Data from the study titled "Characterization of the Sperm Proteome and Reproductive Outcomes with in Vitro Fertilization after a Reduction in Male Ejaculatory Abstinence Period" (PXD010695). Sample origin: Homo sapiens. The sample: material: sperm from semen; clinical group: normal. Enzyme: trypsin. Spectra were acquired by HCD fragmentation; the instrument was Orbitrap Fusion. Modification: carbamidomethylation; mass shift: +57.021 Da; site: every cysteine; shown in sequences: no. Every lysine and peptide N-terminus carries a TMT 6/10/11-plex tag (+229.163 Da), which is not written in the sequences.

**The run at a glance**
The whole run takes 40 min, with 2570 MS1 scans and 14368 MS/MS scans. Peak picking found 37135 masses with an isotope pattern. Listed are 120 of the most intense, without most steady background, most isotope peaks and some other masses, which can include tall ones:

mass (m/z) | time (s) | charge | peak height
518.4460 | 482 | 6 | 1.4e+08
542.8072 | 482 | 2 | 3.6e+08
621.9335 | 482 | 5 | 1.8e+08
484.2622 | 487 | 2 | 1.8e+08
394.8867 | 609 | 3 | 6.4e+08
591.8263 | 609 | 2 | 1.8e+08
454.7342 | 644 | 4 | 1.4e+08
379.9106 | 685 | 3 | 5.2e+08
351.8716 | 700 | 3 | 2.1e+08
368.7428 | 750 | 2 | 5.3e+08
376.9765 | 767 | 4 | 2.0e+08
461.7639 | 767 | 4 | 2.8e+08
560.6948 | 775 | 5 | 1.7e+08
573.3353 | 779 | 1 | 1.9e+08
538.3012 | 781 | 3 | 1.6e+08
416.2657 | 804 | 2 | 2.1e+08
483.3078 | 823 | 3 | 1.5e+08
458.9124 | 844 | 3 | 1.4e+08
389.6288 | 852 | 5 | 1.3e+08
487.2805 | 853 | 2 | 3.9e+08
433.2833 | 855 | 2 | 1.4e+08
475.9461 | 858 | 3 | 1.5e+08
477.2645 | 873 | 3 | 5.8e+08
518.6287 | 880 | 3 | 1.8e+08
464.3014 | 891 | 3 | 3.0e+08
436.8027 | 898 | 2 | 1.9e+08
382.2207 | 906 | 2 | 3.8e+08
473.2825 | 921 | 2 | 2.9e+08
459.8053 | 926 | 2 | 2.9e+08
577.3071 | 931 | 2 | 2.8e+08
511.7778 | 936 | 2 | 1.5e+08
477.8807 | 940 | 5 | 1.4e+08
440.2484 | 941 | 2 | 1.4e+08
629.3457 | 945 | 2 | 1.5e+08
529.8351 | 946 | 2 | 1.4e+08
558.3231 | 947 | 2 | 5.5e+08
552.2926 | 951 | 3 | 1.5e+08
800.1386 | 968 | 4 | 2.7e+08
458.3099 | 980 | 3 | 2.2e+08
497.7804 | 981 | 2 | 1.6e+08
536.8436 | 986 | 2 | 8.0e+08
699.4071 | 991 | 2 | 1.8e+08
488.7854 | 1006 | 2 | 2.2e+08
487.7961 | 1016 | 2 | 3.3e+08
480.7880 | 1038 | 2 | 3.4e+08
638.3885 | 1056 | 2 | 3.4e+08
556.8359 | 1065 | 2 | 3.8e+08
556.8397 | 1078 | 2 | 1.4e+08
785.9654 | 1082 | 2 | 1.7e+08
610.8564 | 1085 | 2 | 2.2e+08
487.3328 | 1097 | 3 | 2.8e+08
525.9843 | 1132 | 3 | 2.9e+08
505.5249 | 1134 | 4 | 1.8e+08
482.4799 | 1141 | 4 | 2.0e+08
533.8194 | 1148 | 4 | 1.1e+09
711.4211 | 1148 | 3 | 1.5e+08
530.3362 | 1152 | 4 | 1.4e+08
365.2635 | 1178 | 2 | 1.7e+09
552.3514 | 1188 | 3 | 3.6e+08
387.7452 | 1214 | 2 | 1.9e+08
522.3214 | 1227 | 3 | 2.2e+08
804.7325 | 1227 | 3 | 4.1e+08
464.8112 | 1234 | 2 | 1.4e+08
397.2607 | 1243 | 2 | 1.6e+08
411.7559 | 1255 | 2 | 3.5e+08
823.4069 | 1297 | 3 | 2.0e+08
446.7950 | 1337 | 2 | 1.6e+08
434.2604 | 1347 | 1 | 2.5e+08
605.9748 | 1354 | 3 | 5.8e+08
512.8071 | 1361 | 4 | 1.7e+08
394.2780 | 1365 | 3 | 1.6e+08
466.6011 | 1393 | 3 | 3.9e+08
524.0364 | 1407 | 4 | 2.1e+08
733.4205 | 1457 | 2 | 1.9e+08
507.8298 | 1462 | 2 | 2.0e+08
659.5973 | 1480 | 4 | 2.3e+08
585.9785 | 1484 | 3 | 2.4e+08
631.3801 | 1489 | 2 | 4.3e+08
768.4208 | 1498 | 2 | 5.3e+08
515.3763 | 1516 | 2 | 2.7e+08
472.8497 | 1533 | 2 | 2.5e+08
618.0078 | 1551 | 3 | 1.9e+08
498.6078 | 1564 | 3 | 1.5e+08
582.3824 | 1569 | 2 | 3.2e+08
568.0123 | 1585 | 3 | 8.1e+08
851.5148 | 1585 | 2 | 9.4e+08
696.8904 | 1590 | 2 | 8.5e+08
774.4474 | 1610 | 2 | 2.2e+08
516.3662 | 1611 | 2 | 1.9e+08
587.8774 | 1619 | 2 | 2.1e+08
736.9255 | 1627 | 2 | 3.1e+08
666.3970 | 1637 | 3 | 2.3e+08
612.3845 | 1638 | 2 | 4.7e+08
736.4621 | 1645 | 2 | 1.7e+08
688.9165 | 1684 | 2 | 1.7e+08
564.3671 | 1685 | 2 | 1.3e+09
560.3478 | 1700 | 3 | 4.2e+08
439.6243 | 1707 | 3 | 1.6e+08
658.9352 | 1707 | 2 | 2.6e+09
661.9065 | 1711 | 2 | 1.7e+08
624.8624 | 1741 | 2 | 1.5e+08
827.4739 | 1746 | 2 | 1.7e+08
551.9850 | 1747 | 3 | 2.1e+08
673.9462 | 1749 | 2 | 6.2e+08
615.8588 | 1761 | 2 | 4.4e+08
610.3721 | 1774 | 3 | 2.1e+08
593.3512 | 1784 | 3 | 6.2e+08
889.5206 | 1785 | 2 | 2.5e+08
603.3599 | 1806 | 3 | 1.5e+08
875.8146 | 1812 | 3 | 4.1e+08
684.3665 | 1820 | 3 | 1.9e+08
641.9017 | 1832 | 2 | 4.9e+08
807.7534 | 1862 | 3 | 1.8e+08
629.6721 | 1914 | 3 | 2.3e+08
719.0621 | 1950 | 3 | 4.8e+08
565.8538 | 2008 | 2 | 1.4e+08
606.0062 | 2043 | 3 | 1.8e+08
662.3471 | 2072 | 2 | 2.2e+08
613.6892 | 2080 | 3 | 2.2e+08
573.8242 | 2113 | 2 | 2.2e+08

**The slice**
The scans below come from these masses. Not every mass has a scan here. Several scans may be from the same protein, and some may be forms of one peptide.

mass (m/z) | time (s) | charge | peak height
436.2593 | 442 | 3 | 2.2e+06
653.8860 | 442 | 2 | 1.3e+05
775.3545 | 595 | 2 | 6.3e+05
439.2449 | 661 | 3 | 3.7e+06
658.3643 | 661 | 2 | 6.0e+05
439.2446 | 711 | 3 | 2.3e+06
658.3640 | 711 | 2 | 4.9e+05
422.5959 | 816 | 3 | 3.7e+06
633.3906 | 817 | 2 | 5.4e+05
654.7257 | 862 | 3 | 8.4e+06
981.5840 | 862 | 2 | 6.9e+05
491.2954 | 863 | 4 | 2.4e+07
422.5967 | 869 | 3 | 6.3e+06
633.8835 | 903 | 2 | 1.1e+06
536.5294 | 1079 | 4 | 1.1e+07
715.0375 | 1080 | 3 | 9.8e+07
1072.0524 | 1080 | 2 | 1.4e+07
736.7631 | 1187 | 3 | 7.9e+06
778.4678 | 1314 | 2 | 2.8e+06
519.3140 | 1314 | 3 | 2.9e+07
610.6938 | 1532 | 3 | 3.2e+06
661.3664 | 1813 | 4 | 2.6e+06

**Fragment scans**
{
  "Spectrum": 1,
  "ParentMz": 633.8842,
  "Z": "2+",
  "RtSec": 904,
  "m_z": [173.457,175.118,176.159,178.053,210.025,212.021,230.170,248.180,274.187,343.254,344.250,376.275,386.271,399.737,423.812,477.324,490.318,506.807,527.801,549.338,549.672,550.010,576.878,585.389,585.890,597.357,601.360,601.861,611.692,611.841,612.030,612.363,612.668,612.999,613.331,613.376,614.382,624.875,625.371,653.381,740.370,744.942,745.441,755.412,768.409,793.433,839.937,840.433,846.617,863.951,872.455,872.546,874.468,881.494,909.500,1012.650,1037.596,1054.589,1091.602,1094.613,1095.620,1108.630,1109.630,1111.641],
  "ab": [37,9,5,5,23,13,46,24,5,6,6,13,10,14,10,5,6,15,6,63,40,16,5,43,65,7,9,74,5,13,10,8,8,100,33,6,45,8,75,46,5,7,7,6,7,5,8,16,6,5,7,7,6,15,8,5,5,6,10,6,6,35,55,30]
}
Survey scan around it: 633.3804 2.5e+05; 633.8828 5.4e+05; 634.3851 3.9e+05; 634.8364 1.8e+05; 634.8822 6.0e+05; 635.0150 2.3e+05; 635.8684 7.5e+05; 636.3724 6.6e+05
Proposed peptides:
1. RLN[Deamidated]YGGK	99%
From: Semenogelin-2 (SEMG2, Q02383)
Peaks accounted for: 376.275 y1, 490.318 y3, 653.381 y4, 768.409 y5, 881.494 y6, 386.271 b1, 614.382 b3, 597.357 b3-NH3, 874.468 b6-NH3, 624.875 prec-H2O^2+, 625.371 prec-NH3^2+, 230.170 intact tag

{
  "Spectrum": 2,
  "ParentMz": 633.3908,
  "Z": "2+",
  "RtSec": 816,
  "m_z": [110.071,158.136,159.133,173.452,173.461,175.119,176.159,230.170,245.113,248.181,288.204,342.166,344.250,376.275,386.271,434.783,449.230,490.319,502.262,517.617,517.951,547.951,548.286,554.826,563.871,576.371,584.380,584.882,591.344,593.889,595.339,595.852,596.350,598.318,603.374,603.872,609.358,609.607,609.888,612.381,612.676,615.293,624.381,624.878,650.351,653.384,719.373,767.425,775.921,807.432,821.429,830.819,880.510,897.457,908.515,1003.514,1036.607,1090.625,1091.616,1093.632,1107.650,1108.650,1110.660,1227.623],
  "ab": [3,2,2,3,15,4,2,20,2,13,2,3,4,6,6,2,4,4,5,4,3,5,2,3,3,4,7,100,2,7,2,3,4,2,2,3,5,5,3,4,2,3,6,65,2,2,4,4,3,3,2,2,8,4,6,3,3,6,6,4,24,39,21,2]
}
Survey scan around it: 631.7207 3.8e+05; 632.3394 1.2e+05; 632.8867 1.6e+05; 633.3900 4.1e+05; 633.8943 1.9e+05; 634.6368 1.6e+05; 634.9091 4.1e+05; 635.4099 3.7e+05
Against scan 1, the neutral mass is about 0.99 Da lighter. Recurring here: scan 1's b1, y1, y3 and y4. Moved by the same mass: scan 1's y5 to 767.425, y6 to 880.510.
Proposed peptides:
1. RLNYGGK	99%
From: Semenogelin-2 (SEMG2, Q02383)
Peaks accounted for: 376.275 y1, 490.319 y3, 653.384 y4, 767.425 y5, 880.510 y6, 386.271 b1, 624.381 prec-H2O^2+, 624.878 prec-NH3^2+, 230.170 intact tag

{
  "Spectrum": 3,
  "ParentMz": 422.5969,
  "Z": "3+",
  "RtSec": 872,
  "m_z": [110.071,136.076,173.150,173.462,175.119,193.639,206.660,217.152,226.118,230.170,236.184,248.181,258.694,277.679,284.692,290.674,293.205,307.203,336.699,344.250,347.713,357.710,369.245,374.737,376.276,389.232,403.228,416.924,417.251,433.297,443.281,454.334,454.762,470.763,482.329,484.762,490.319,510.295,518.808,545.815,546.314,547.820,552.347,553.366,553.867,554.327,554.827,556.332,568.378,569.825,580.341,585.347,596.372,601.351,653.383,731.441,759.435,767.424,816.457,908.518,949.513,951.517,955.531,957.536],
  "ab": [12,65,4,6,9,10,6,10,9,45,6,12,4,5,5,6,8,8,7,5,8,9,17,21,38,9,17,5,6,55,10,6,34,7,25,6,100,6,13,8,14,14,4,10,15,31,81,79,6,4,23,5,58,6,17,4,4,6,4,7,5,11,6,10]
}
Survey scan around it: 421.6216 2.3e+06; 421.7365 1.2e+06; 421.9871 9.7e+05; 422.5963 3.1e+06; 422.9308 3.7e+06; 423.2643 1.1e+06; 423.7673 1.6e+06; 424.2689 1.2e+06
The same neutral mass as scan 2, in a different charge state. Shared peaks include that scan's y1, y3, y4 and y5.
Proposed peptides:
1. RLNYGGK	99%
From: Semenogelin-2 (SEMG2, Q02383)
Peaks accounted for: 376.276 y1, 433.297 y2, 217.152 y2^2+, 490.319 y3, 653.383 y4, 767.424 y5, 193.639 b1^2+, 307.203 b3^2+, 482.329 b2-NH3, 596.372 b3-NH3, 759.435 b4-NH3, 816.457 b5-NH3, 416.924 prec-NH3^3+, 136.076 imm. Y, 230.170 intact tag

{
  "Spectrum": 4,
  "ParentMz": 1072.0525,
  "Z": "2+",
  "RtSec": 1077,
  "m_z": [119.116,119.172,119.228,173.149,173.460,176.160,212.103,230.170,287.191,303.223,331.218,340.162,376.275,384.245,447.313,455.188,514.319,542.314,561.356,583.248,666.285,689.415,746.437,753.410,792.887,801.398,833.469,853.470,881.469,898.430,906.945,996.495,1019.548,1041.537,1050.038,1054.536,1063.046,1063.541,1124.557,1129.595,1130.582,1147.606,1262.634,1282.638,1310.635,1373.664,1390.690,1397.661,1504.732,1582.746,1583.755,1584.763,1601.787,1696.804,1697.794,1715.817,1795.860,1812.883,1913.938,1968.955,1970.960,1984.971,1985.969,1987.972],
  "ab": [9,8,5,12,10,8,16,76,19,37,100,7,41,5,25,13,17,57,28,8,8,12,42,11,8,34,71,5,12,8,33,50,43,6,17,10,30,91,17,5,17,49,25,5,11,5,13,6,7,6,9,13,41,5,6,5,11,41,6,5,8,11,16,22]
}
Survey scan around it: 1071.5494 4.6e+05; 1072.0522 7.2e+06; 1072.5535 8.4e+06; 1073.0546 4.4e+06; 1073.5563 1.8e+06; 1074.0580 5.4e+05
Proposed peptides:
1. TPNPNQDQWSGQNAK	99%
From: Semenogelin-2 (SEMG2, Q02383)
Peaks accounted for: 376.275 y1, 447.313 y2, 561.356 y3, 689.415 y4, 746.437 y5, 833.469 y6, 1019.548 y7, 1147.606 y8, 1262.634 y9, 1390.690 y10, 1504.732 y11, 1601.787 y12, 801.398 y12^2+, 1715.817 y13, 1812.883 y14, 906.945 y14^2+, 331.218 b1, 542.314 b3, 753.410 b5, 881.469 b6, 996.495 b7, 1124.557 b8, 1310.635 b9, 1397.661 b10, 1582.746 b12, 1129.595 y8-H2O, 1130.582 y8-NH3, 1373.664 y10-NH3, 1584.763 y12-NH3, 792.887 y12-NH3^2+, 1795.860 y14-NH3, 898.430 y14-NH3^2+, 303.223 a1, 514.319 a3, 853.470 a6, 1282.638 a9, 1063.046 prec-H2O^2+, 1063.541 prec-NH3^2+, 212.103 internal PN, 340.162 internal PNQ, 455.188 internal PNQD, 583.248 internal PNQDQ, 666.285 internal PNPNQD, 230.170 intact tag, 1583.755 b12 M+1

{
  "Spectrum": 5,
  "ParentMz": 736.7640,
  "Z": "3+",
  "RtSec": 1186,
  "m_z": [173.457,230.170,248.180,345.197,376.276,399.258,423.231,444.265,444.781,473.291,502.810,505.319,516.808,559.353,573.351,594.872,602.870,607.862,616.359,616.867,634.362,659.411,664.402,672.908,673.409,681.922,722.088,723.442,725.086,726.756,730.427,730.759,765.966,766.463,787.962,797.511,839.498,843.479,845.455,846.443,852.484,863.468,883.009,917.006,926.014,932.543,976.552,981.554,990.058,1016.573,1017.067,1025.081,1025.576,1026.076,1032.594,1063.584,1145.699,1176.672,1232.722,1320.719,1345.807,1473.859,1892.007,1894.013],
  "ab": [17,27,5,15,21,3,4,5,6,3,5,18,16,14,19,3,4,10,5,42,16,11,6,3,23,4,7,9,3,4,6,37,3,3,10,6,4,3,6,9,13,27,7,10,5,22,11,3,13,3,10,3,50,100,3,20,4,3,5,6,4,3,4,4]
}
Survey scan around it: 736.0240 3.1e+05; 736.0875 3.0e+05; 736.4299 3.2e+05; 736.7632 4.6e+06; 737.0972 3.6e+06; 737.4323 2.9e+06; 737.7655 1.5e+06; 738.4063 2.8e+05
Proposed peptides:
1. DVSKGSISIQTEEK	99%
From: Semenogelin-2 (SEMG2, Q02383)
Peaks accounted for: 376.276 y1, 505.319 y2, 634.362 y3, 863.468 y5, 976.552 y6, 1063.584 y7, 1176.672 y8, 1320.719 y10, 839.498 y11^2+, 883.009 y12^2+, 932.543 y13^2+, 345.197 b1, 444.265 b2, 444.781 b4^2+, 473.291 b5^2+, 516.808 b6^2+, 1145.699 b7, 573.351 b7^2+, 1232.722 b8, 616.867 b8^2+, 1345.807 b9, 673.409 b9^2+, 1473.859 b10, 787.962 b11^2+, 852.484 b12^2+, 917.006 b13^2+, 845.455 y5-H2O, 846.443 y5-NH3, 423.231 y5-H2O^2+, 607.862 b8-H2O^2+, 664.402 b9-H2O^2+, 843.479 b12-H2O^2+, 730.759 prec-H2O^3+, 230.170 intact tag

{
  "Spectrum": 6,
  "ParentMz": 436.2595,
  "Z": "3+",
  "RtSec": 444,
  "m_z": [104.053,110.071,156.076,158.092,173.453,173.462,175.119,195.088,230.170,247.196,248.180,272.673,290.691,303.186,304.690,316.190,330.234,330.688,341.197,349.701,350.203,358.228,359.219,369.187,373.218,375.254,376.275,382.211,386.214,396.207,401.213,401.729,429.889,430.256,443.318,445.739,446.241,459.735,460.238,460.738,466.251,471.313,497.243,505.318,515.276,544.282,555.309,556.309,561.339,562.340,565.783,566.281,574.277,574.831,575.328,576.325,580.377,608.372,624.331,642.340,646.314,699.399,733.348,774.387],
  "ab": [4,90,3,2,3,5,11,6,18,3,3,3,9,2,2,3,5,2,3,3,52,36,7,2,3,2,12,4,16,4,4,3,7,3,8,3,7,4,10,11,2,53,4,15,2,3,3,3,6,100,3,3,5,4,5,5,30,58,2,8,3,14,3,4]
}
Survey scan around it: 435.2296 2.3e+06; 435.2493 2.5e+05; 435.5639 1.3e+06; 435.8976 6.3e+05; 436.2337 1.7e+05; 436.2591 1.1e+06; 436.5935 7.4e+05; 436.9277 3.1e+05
Proposed peptides:
1. QLHHGEK	99%
From: Semenogelin-2 (SEMG2, Q02383)
Peaks accounted for: 376.275 y1, 505.318 y2, 562.340 y3, 699.399 y4, 350.203 y4^2+, 358.228 b1, 471.313 b2, 608.372 b3, 304.690 b3^2+, 373.218 b4^2+, 401.729 b5^2+, 466.251 b6^2+, 341.197 y4-H2O^2+, 330.234 a1, 443.318 a2, 580.377 a3, 430.256 prec-H2O^3+, 195.088 internal HG, 110.071 imm. H, 230.170 intact tag

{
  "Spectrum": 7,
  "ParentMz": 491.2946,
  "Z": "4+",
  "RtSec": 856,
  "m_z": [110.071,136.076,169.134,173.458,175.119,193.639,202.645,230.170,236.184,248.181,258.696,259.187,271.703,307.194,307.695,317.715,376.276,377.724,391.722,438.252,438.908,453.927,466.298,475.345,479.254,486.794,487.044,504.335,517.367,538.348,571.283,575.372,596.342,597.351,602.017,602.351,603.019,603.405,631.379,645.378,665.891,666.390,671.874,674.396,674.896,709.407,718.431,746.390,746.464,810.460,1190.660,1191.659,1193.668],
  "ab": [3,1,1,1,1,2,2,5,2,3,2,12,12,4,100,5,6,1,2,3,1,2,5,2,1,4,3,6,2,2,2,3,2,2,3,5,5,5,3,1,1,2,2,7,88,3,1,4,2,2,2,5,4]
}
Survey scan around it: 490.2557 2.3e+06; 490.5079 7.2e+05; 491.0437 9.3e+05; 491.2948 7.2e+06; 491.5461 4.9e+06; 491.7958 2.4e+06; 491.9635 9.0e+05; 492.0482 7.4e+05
Proposed peptides:
1. RLN[Deamidated]SGEKDVQK	99%
From: Semenogelin-2 (SEMG2, Q02383)
Peaks accounted for: 376.276 y1, 504.335 y2, 603.405 y3, 718.431 y4, 538.348 y5^2+, 631.379 y7^2+, 674.896 y8^2+, 193.639 b1^2+, 307.695 b3^2+, 453.927 b8^3+, 665.891 y8-H2O^2+, 597.351 b3-NH3, 671.874 b8-NH3^2+, 486.794 prec-H2O^4+, 487.044 prec-NH3^4+, 230.170 intact tag, 666.390 y8-H2O^2+ M+1

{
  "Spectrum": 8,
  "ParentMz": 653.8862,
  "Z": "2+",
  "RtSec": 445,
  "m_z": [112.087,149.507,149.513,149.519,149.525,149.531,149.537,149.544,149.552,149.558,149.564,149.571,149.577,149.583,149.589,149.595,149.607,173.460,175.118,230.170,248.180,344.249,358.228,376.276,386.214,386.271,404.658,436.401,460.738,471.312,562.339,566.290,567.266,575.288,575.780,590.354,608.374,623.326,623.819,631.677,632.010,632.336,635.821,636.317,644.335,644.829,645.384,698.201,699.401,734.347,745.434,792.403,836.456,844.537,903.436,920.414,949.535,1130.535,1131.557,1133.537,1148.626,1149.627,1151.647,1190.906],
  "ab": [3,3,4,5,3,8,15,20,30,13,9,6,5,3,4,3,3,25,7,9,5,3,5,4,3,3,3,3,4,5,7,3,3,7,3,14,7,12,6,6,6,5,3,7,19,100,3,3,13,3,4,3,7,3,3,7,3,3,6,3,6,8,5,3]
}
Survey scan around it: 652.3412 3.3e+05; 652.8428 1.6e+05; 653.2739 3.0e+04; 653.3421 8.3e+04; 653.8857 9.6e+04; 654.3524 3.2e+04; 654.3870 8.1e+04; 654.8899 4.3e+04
Same neutral mass as scan 6, at another charge and at about the same time. Shared peaks include scan 6's b1, b2, b3, y1, y3 and y4.
Proposed peptides:
1. QLHHGEK	90%
From: Semenogelin-2 (SEMG2, Q02383)
Peaks accounted for: 376.276 y1, 562.339 y3, 699.401 y4, 836.456 y5, 949.535 y6, 358.228 b1, 471.312 b2, 608.374 b3, 745.434 b4, 590.354 b3-H2O, 645.384 prec-NH3^2+, 230.170 intact tag

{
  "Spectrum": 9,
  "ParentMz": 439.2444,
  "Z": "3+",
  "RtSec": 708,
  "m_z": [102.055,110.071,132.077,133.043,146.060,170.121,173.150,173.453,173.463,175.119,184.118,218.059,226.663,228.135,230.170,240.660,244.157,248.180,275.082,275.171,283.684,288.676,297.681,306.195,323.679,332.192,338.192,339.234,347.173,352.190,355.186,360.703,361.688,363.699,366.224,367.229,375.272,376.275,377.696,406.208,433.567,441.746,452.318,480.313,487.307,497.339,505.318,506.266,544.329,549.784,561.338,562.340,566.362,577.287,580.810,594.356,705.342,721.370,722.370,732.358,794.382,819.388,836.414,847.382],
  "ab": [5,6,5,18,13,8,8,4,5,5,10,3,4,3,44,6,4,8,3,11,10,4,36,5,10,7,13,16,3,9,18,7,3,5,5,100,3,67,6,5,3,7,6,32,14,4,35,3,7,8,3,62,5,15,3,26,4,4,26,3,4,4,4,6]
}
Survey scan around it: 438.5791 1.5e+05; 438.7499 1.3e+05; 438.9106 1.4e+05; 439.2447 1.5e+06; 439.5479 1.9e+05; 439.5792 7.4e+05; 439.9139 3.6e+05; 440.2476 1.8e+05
Proposed peptides:
1. HLNCGEK	99%
From: Semenogelin-2 (SEMG2, Q02383)
Peaks accounted for: 376.275 y1, 505.318 y2, 562.340 y3, 722.370 y4, 361.688 y4^2+, 836.414 y5, 367.229 b1, 184.118 b1^2+, 480.313 b2, 240.660 b2^2+, 594.356 b3, 297.681 b3^2+, 377.696 b4^2+, 406.208 b5^2+, 487.307 y2-H2O, 244.157 y2-H2O^2+, 544.329 y3-H2O, 705.342 y4-NH3, 819.388 y5-NH3, 288.676 b3-H2O^2+, 794.382 b5-NH3, 339.234 a1, 452.318 a2, 566.362 a3, 433.567 prec-NH3^3+, 218.059 internal CG, 228.135 internal LN, 275.082 internal NC, 102.055 imm. E, 110.071 imm. H, 133.043 imm. C(cam), 230.170 intact tag

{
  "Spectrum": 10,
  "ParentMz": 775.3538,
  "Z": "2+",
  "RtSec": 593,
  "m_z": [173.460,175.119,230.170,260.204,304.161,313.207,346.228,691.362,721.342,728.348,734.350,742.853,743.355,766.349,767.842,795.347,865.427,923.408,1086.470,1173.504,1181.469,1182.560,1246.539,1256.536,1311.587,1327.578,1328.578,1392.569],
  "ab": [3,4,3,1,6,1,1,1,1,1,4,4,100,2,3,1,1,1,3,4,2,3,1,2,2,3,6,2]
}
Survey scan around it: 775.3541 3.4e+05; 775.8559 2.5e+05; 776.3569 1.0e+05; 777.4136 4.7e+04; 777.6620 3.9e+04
Proposed peptides:
1. M[Oxidation]SYQSSSTEER	90%
From: Semenogelin-2 (SEMG2, Q02383)
Peaks accounted for: 175.119 y1, 304.161 y2, 795.347 y7, 923.408 y8, 1086.470 y9, 1173.504 y10, 1246.539 b9, 691.362 b4-CH4SO, 865.427 b6-CH4SO, 1311.587 b10-CH4SO, 743.355 prec-CH4SO^2+, 766.349 prec-H2O^2+, 230.170 intact tag

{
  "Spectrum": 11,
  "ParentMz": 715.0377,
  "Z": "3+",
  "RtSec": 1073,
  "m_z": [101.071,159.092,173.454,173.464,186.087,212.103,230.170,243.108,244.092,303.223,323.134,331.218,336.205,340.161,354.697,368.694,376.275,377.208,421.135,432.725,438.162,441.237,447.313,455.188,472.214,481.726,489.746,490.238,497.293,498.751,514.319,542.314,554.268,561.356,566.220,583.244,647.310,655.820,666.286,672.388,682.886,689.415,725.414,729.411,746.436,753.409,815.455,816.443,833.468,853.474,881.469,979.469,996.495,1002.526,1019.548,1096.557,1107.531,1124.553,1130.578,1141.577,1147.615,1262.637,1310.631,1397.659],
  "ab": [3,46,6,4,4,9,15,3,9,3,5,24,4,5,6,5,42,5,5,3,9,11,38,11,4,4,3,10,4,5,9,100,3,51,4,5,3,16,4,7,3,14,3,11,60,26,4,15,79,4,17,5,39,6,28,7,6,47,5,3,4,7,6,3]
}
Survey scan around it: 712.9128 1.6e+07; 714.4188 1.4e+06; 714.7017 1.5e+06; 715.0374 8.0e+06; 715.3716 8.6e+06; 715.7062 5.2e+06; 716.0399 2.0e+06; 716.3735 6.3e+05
The same neutral mass as scan 4, in a different charge state and at about the same time. Shared peaks include that scan's y2, y3, y4, y5, y6, y7, y8 and y9.
Proposed peptides:
1. TPNPNQDQWSGQNAK	99%
From: Semenogelin-2 (SEMG2, Q02383)
Peaks accounted for: 376.275 y1, 447.313 y2, 561.356 y3, 689.415 y4, 746.436 y5, 833.468 y6, 1019.548 y7, 1147.615 y8, 1262.637 y9, 331.218 b1, 542.314 b3, 753.409 b5, 881.469 b6, 996.495 b7, 1124.553 b8, 1310.631 b9, 1397.659 b10, 672.388 y4-NH3, 729.411 y5-NH3, 815.455 y6-H2O, 816.443 y6-NH3, 1002.526 y7-NH3, 1130.578 y8-NH3, 979.469 b7-NH3, 1107.531 b8-NH3, 303.223 a1, 514.319 a3, 725.414 a5, 853.474 a6, 1096.557 a8, 186.087 internal GQ, 212.103 internal PN, 243.108 internal NQ, 244.092 internal QD, 340.161 internal PNQ, 455.188 internal PNQD, 583.244 internal PNQDQ, 666.286 internal PNPNQD, 101.071 imm. Q, 159.092 imm. W, 230.170 intact tag

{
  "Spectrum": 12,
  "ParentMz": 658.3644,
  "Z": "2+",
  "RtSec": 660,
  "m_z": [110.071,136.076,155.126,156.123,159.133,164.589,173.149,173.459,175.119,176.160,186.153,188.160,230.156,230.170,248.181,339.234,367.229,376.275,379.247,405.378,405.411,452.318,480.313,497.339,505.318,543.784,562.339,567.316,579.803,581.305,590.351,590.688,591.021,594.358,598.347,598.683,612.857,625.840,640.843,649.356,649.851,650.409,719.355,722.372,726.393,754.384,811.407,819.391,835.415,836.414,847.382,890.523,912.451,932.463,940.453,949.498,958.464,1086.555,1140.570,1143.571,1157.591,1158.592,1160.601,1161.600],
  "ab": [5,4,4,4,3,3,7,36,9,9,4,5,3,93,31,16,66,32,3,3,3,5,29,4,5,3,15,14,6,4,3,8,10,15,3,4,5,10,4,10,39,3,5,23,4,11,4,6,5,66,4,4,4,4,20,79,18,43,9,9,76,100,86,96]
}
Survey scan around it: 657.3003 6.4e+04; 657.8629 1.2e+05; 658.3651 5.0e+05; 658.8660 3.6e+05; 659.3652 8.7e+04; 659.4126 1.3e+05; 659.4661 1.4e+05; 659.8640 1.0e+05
The same neutral mass as scan 9, in a different charge state. Shared peaks include scan 9's b1, b2, b3, y1, y2, y3, y4 and y5.
Proposed peptides:
1. HLNCGEK	99%
From: Semenogelin-2 (SEMG2, Q02383)
Peaks accounted for: 376.275 y1, 505.318 y2, 562.339 y3, 722.372 y4, 836.414 y5, 949.498 y6, 367.229 b1, 480.313 b2, 594.358 b3, 754.384 b4, 811.407 b5, 940.453 b6, 819.391 y5-NH3, 932.463 y6-NH3, 339.234 a1, 452.318 a2, 726.393 a4, 912.451 a6, 649.356 prec-H2O^2+, 649.851 prec-NH3^2+, 110.071 imm. H, 230.170 intact tag

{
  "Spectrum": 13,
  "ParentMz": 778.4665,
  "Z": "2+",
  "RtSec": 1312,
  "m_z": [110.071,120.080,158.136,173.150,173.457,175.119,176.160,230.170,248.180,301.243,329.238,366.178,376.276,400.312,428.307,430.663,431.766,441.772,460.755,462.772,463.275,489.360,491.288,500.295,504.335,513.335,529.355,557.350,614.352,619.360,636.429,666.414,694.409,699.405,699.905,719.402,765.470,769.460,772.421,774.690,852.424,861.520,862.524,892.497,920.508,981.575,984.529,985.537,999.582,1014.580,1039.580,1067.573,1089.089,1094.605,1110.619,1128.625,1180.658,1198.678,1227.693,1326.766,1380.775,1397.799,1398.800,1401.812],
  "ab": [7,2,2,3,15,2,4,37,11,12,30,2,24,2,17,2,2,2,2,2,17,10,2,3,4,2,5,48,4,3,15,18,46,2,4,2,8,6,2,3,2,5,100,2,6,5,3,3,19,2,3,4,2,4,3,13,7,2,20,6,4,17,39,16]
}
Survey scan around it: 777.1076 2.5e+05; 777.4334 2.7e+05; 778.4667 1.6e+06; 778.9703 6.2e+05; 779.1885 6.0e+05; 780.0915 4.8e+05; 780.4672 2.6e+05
Proposed peptides:
1. VVEHPEFLK	99%
From: Gelsolin (GSN, P06396)
Peaks accounted for: 376.276 y1, 489.360 y2, 636.429 y3, 765.470 y4, 862.524 y5, 431.766 y5^2+, 999.582 y6, 500.295 y6^2+, 1128.625 y7, 1227.693 y8, 614.352 y8^2+, 329.238 b1, 428.307 b2, 557.350 b3, 694.409 b4, 920.508 b6, 460.755 b6^2+, 1067.573 b7, 1180.658 b8, 981.575 y6-H2O, 491.288 y6-H2O^2+, 1110.619 y7-H2O, 301.243 a1, 400.312 a2, 529.355 a3, 666.414 a4, 1039.580 a7, 769.460 prec-H2O^2+, 366.178 internal VEH, 110.071 imm. H, 120.080 imm. F, 230.170 intact tag

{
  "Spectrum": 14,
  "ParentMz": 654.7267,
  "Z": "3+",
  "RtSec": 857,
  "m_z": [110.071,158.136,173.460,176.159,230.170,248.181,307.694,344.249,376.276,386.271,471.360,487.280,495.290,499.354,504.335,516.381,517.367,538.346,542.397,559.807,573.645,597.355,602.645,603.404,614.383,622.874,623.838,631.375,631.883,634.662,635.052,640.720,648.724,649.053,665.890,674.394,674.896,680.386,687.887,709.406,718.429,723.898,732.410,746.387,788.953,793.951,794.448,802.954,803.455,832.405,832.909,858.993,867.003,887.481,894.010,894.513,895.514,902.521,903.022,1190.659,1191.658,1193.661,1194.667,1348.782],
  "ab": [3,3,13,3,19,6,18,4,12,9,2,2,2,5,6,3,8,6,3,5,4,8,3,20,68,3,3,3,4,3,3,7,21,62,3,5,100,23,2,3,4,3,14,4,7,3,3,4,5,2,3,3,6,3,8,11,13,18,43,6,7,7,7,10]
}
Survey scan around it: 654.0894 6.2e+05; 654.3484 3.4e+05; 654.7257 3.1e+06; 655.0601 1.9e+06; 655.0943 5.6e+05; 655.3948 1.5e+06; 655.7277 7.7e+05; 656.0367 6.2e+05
Same neutral mass as scan 7, in a different charge state and at about the same time. Recurring here: scan 7's b3^2+, y1, y2, y3, y4, y5^2+, y7^2+ and y8^2+.
Proposed peptides:
1. RLN[Deamidated]SGEKDVQK	99%
From: Semenogelin-2 (SEMG2, Q02383)
Peaks accounted for: 376.276 y1, 504.335 y2, 603.404 y3, 718.429 y4, 538.346 y5^2+, 631.375 y7^2+, 1348.782 y8, 674.896 y8^2+, 732.410 y9^2+, 788.953 y10^2+, 386.271 b1, 499.354 b2, 614.383 b3, 307.694 b3^2+, 887.481 b6, 622.874 b7^2+, 680.386 b8^2+, 793.951 b10^2+, 665.890 y8-H2O^2+, 723.898 y9-NH3^2+, 597.355 b3-NH3, 471.360 a2, 648.724 prec-H2O^3+, 649.053 prec-NH3^3+, 230.170 intact tag, 794.448 b10^2+ M+1

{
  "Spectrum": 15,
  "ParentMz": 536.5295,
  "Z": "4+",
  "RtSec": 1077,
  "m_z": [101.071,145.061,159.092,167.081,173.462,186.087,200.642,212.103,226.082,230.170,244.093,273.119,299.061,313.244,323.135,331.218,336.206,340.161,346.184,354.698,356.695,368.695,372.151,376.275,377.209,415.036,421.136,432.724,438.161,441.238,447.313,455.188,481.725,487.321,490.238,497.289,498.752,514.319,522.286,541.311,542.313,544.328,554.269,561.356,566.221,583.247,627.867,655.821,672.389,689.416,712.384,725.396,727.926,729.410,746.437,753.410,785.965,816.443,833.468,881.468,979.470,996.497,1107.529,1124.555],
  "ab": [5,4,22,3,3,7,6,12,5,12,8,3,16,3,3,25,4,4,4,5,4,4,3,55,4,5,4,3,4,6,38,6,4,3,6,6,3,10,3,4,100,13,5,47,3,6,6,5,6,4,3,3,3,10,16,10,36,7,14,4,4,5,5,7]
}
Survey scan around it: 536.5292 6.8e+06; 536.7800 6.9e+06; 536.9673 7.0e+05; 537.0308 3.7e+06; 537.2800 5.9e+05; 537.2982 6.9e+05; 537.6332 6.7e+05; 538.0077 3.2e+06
The same neutral mass as scan 4, at another charge and at about the same time. Shared peaks include that scan's b7, b8, y1, y2, y3, y4, y5 and y6.
Proposed peptides:
1. TPNPNQDQWSGQNAK	99%
From: Semenogelin-2 (SEMG2, Q02383)
Peaks accounted for: 376.275 y1, 447.313 y2, 561.356 y3, 689.416 y4, 746.437 y5, 833.468 y6, 331.218 b1, 542.313 b3, 753.410 b5, 881.468 b6, 996.497 b7, 1124.555 b8, 544.328 y3-NH3, 672.389 y4-NH3, 729.410 y5-NH3, 816.443 y6-NH3, 979.470 b7-NH3, 1107.529 b8-NH3, 514.319 a3, 145.061 internal SG, 186.087 internal GQ, 212.103 internal PN, 244.093 internal QD, 273.119 internal SGQ, 340.161 internal PNQ, 372.151 internal QDQ, 455.188 internal PNQD, 583.247 internal PNQDQ, 101.071 imm. Q, 159.092 imm. W, 230.170 intact tag

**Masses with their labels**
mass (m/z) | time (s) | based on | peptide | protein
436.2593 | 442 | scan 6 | QLHHGEK | SEMG2
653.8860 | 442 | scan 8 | QLHHGEK | SEMG2
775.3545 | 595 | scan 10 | M[Oxidation]SYQSSSTEER | SEMG2
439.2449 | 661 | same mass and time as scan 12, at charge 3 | HLNCGEK | SEMG2
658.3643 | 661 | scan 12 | HLNCGEK | SEMG2
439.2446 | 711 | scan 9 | HLNCGEK | SEMG2
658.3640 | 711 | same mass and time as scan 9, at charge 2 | HLNCGEK | SEMG2
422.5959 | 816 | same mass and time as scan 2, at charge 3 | RLNYGGK | SEMG2
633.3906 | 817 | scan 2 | RLNYGGK | SEMG2
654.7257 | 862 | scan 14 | RLN[Deamidated]SGEKDVQK | SEMG2
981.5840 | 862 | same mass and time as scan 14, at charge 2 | RLN[Deamidated]SGEKDVQK | SEMG2
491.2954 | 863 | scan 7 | RLN[Deamidated]SGEKDVQK | SEMG2
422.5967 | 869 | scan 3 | RLNYGGK | SEMG2
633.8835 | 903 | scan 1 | RLN[Deamidated]YGGK | SEMG2
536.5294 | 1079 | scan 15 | TPNPNQDQWSGQNAK | SEMG2
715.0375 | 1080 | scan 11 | TPNPNQDQWSGQNAK | SEMG2
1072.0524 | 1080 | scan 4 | TPNPNQDQWSGQNAK | SEMG2
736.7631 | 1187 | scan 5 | DVSKGSISIQTEEK | SEMG2
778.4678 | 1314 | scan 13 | VVEHPEFLK | GSN
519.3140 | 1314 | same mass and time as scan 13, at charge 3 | VVEHPEFLK | GSN
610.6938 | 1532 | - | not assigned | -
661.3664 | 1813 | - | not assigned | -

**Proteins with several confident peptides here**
- Scans 1, 2, 3, 4, 5, 6, 7, 8, 9, 10, 11, 12, 14 and 15: 7 peptides of Semenogelin-2 (SEMG2, Q02383). These scans cover residues 297-303, 308-321, 357-363, 417-427, 466-483 and 510-524 of its 582 residues.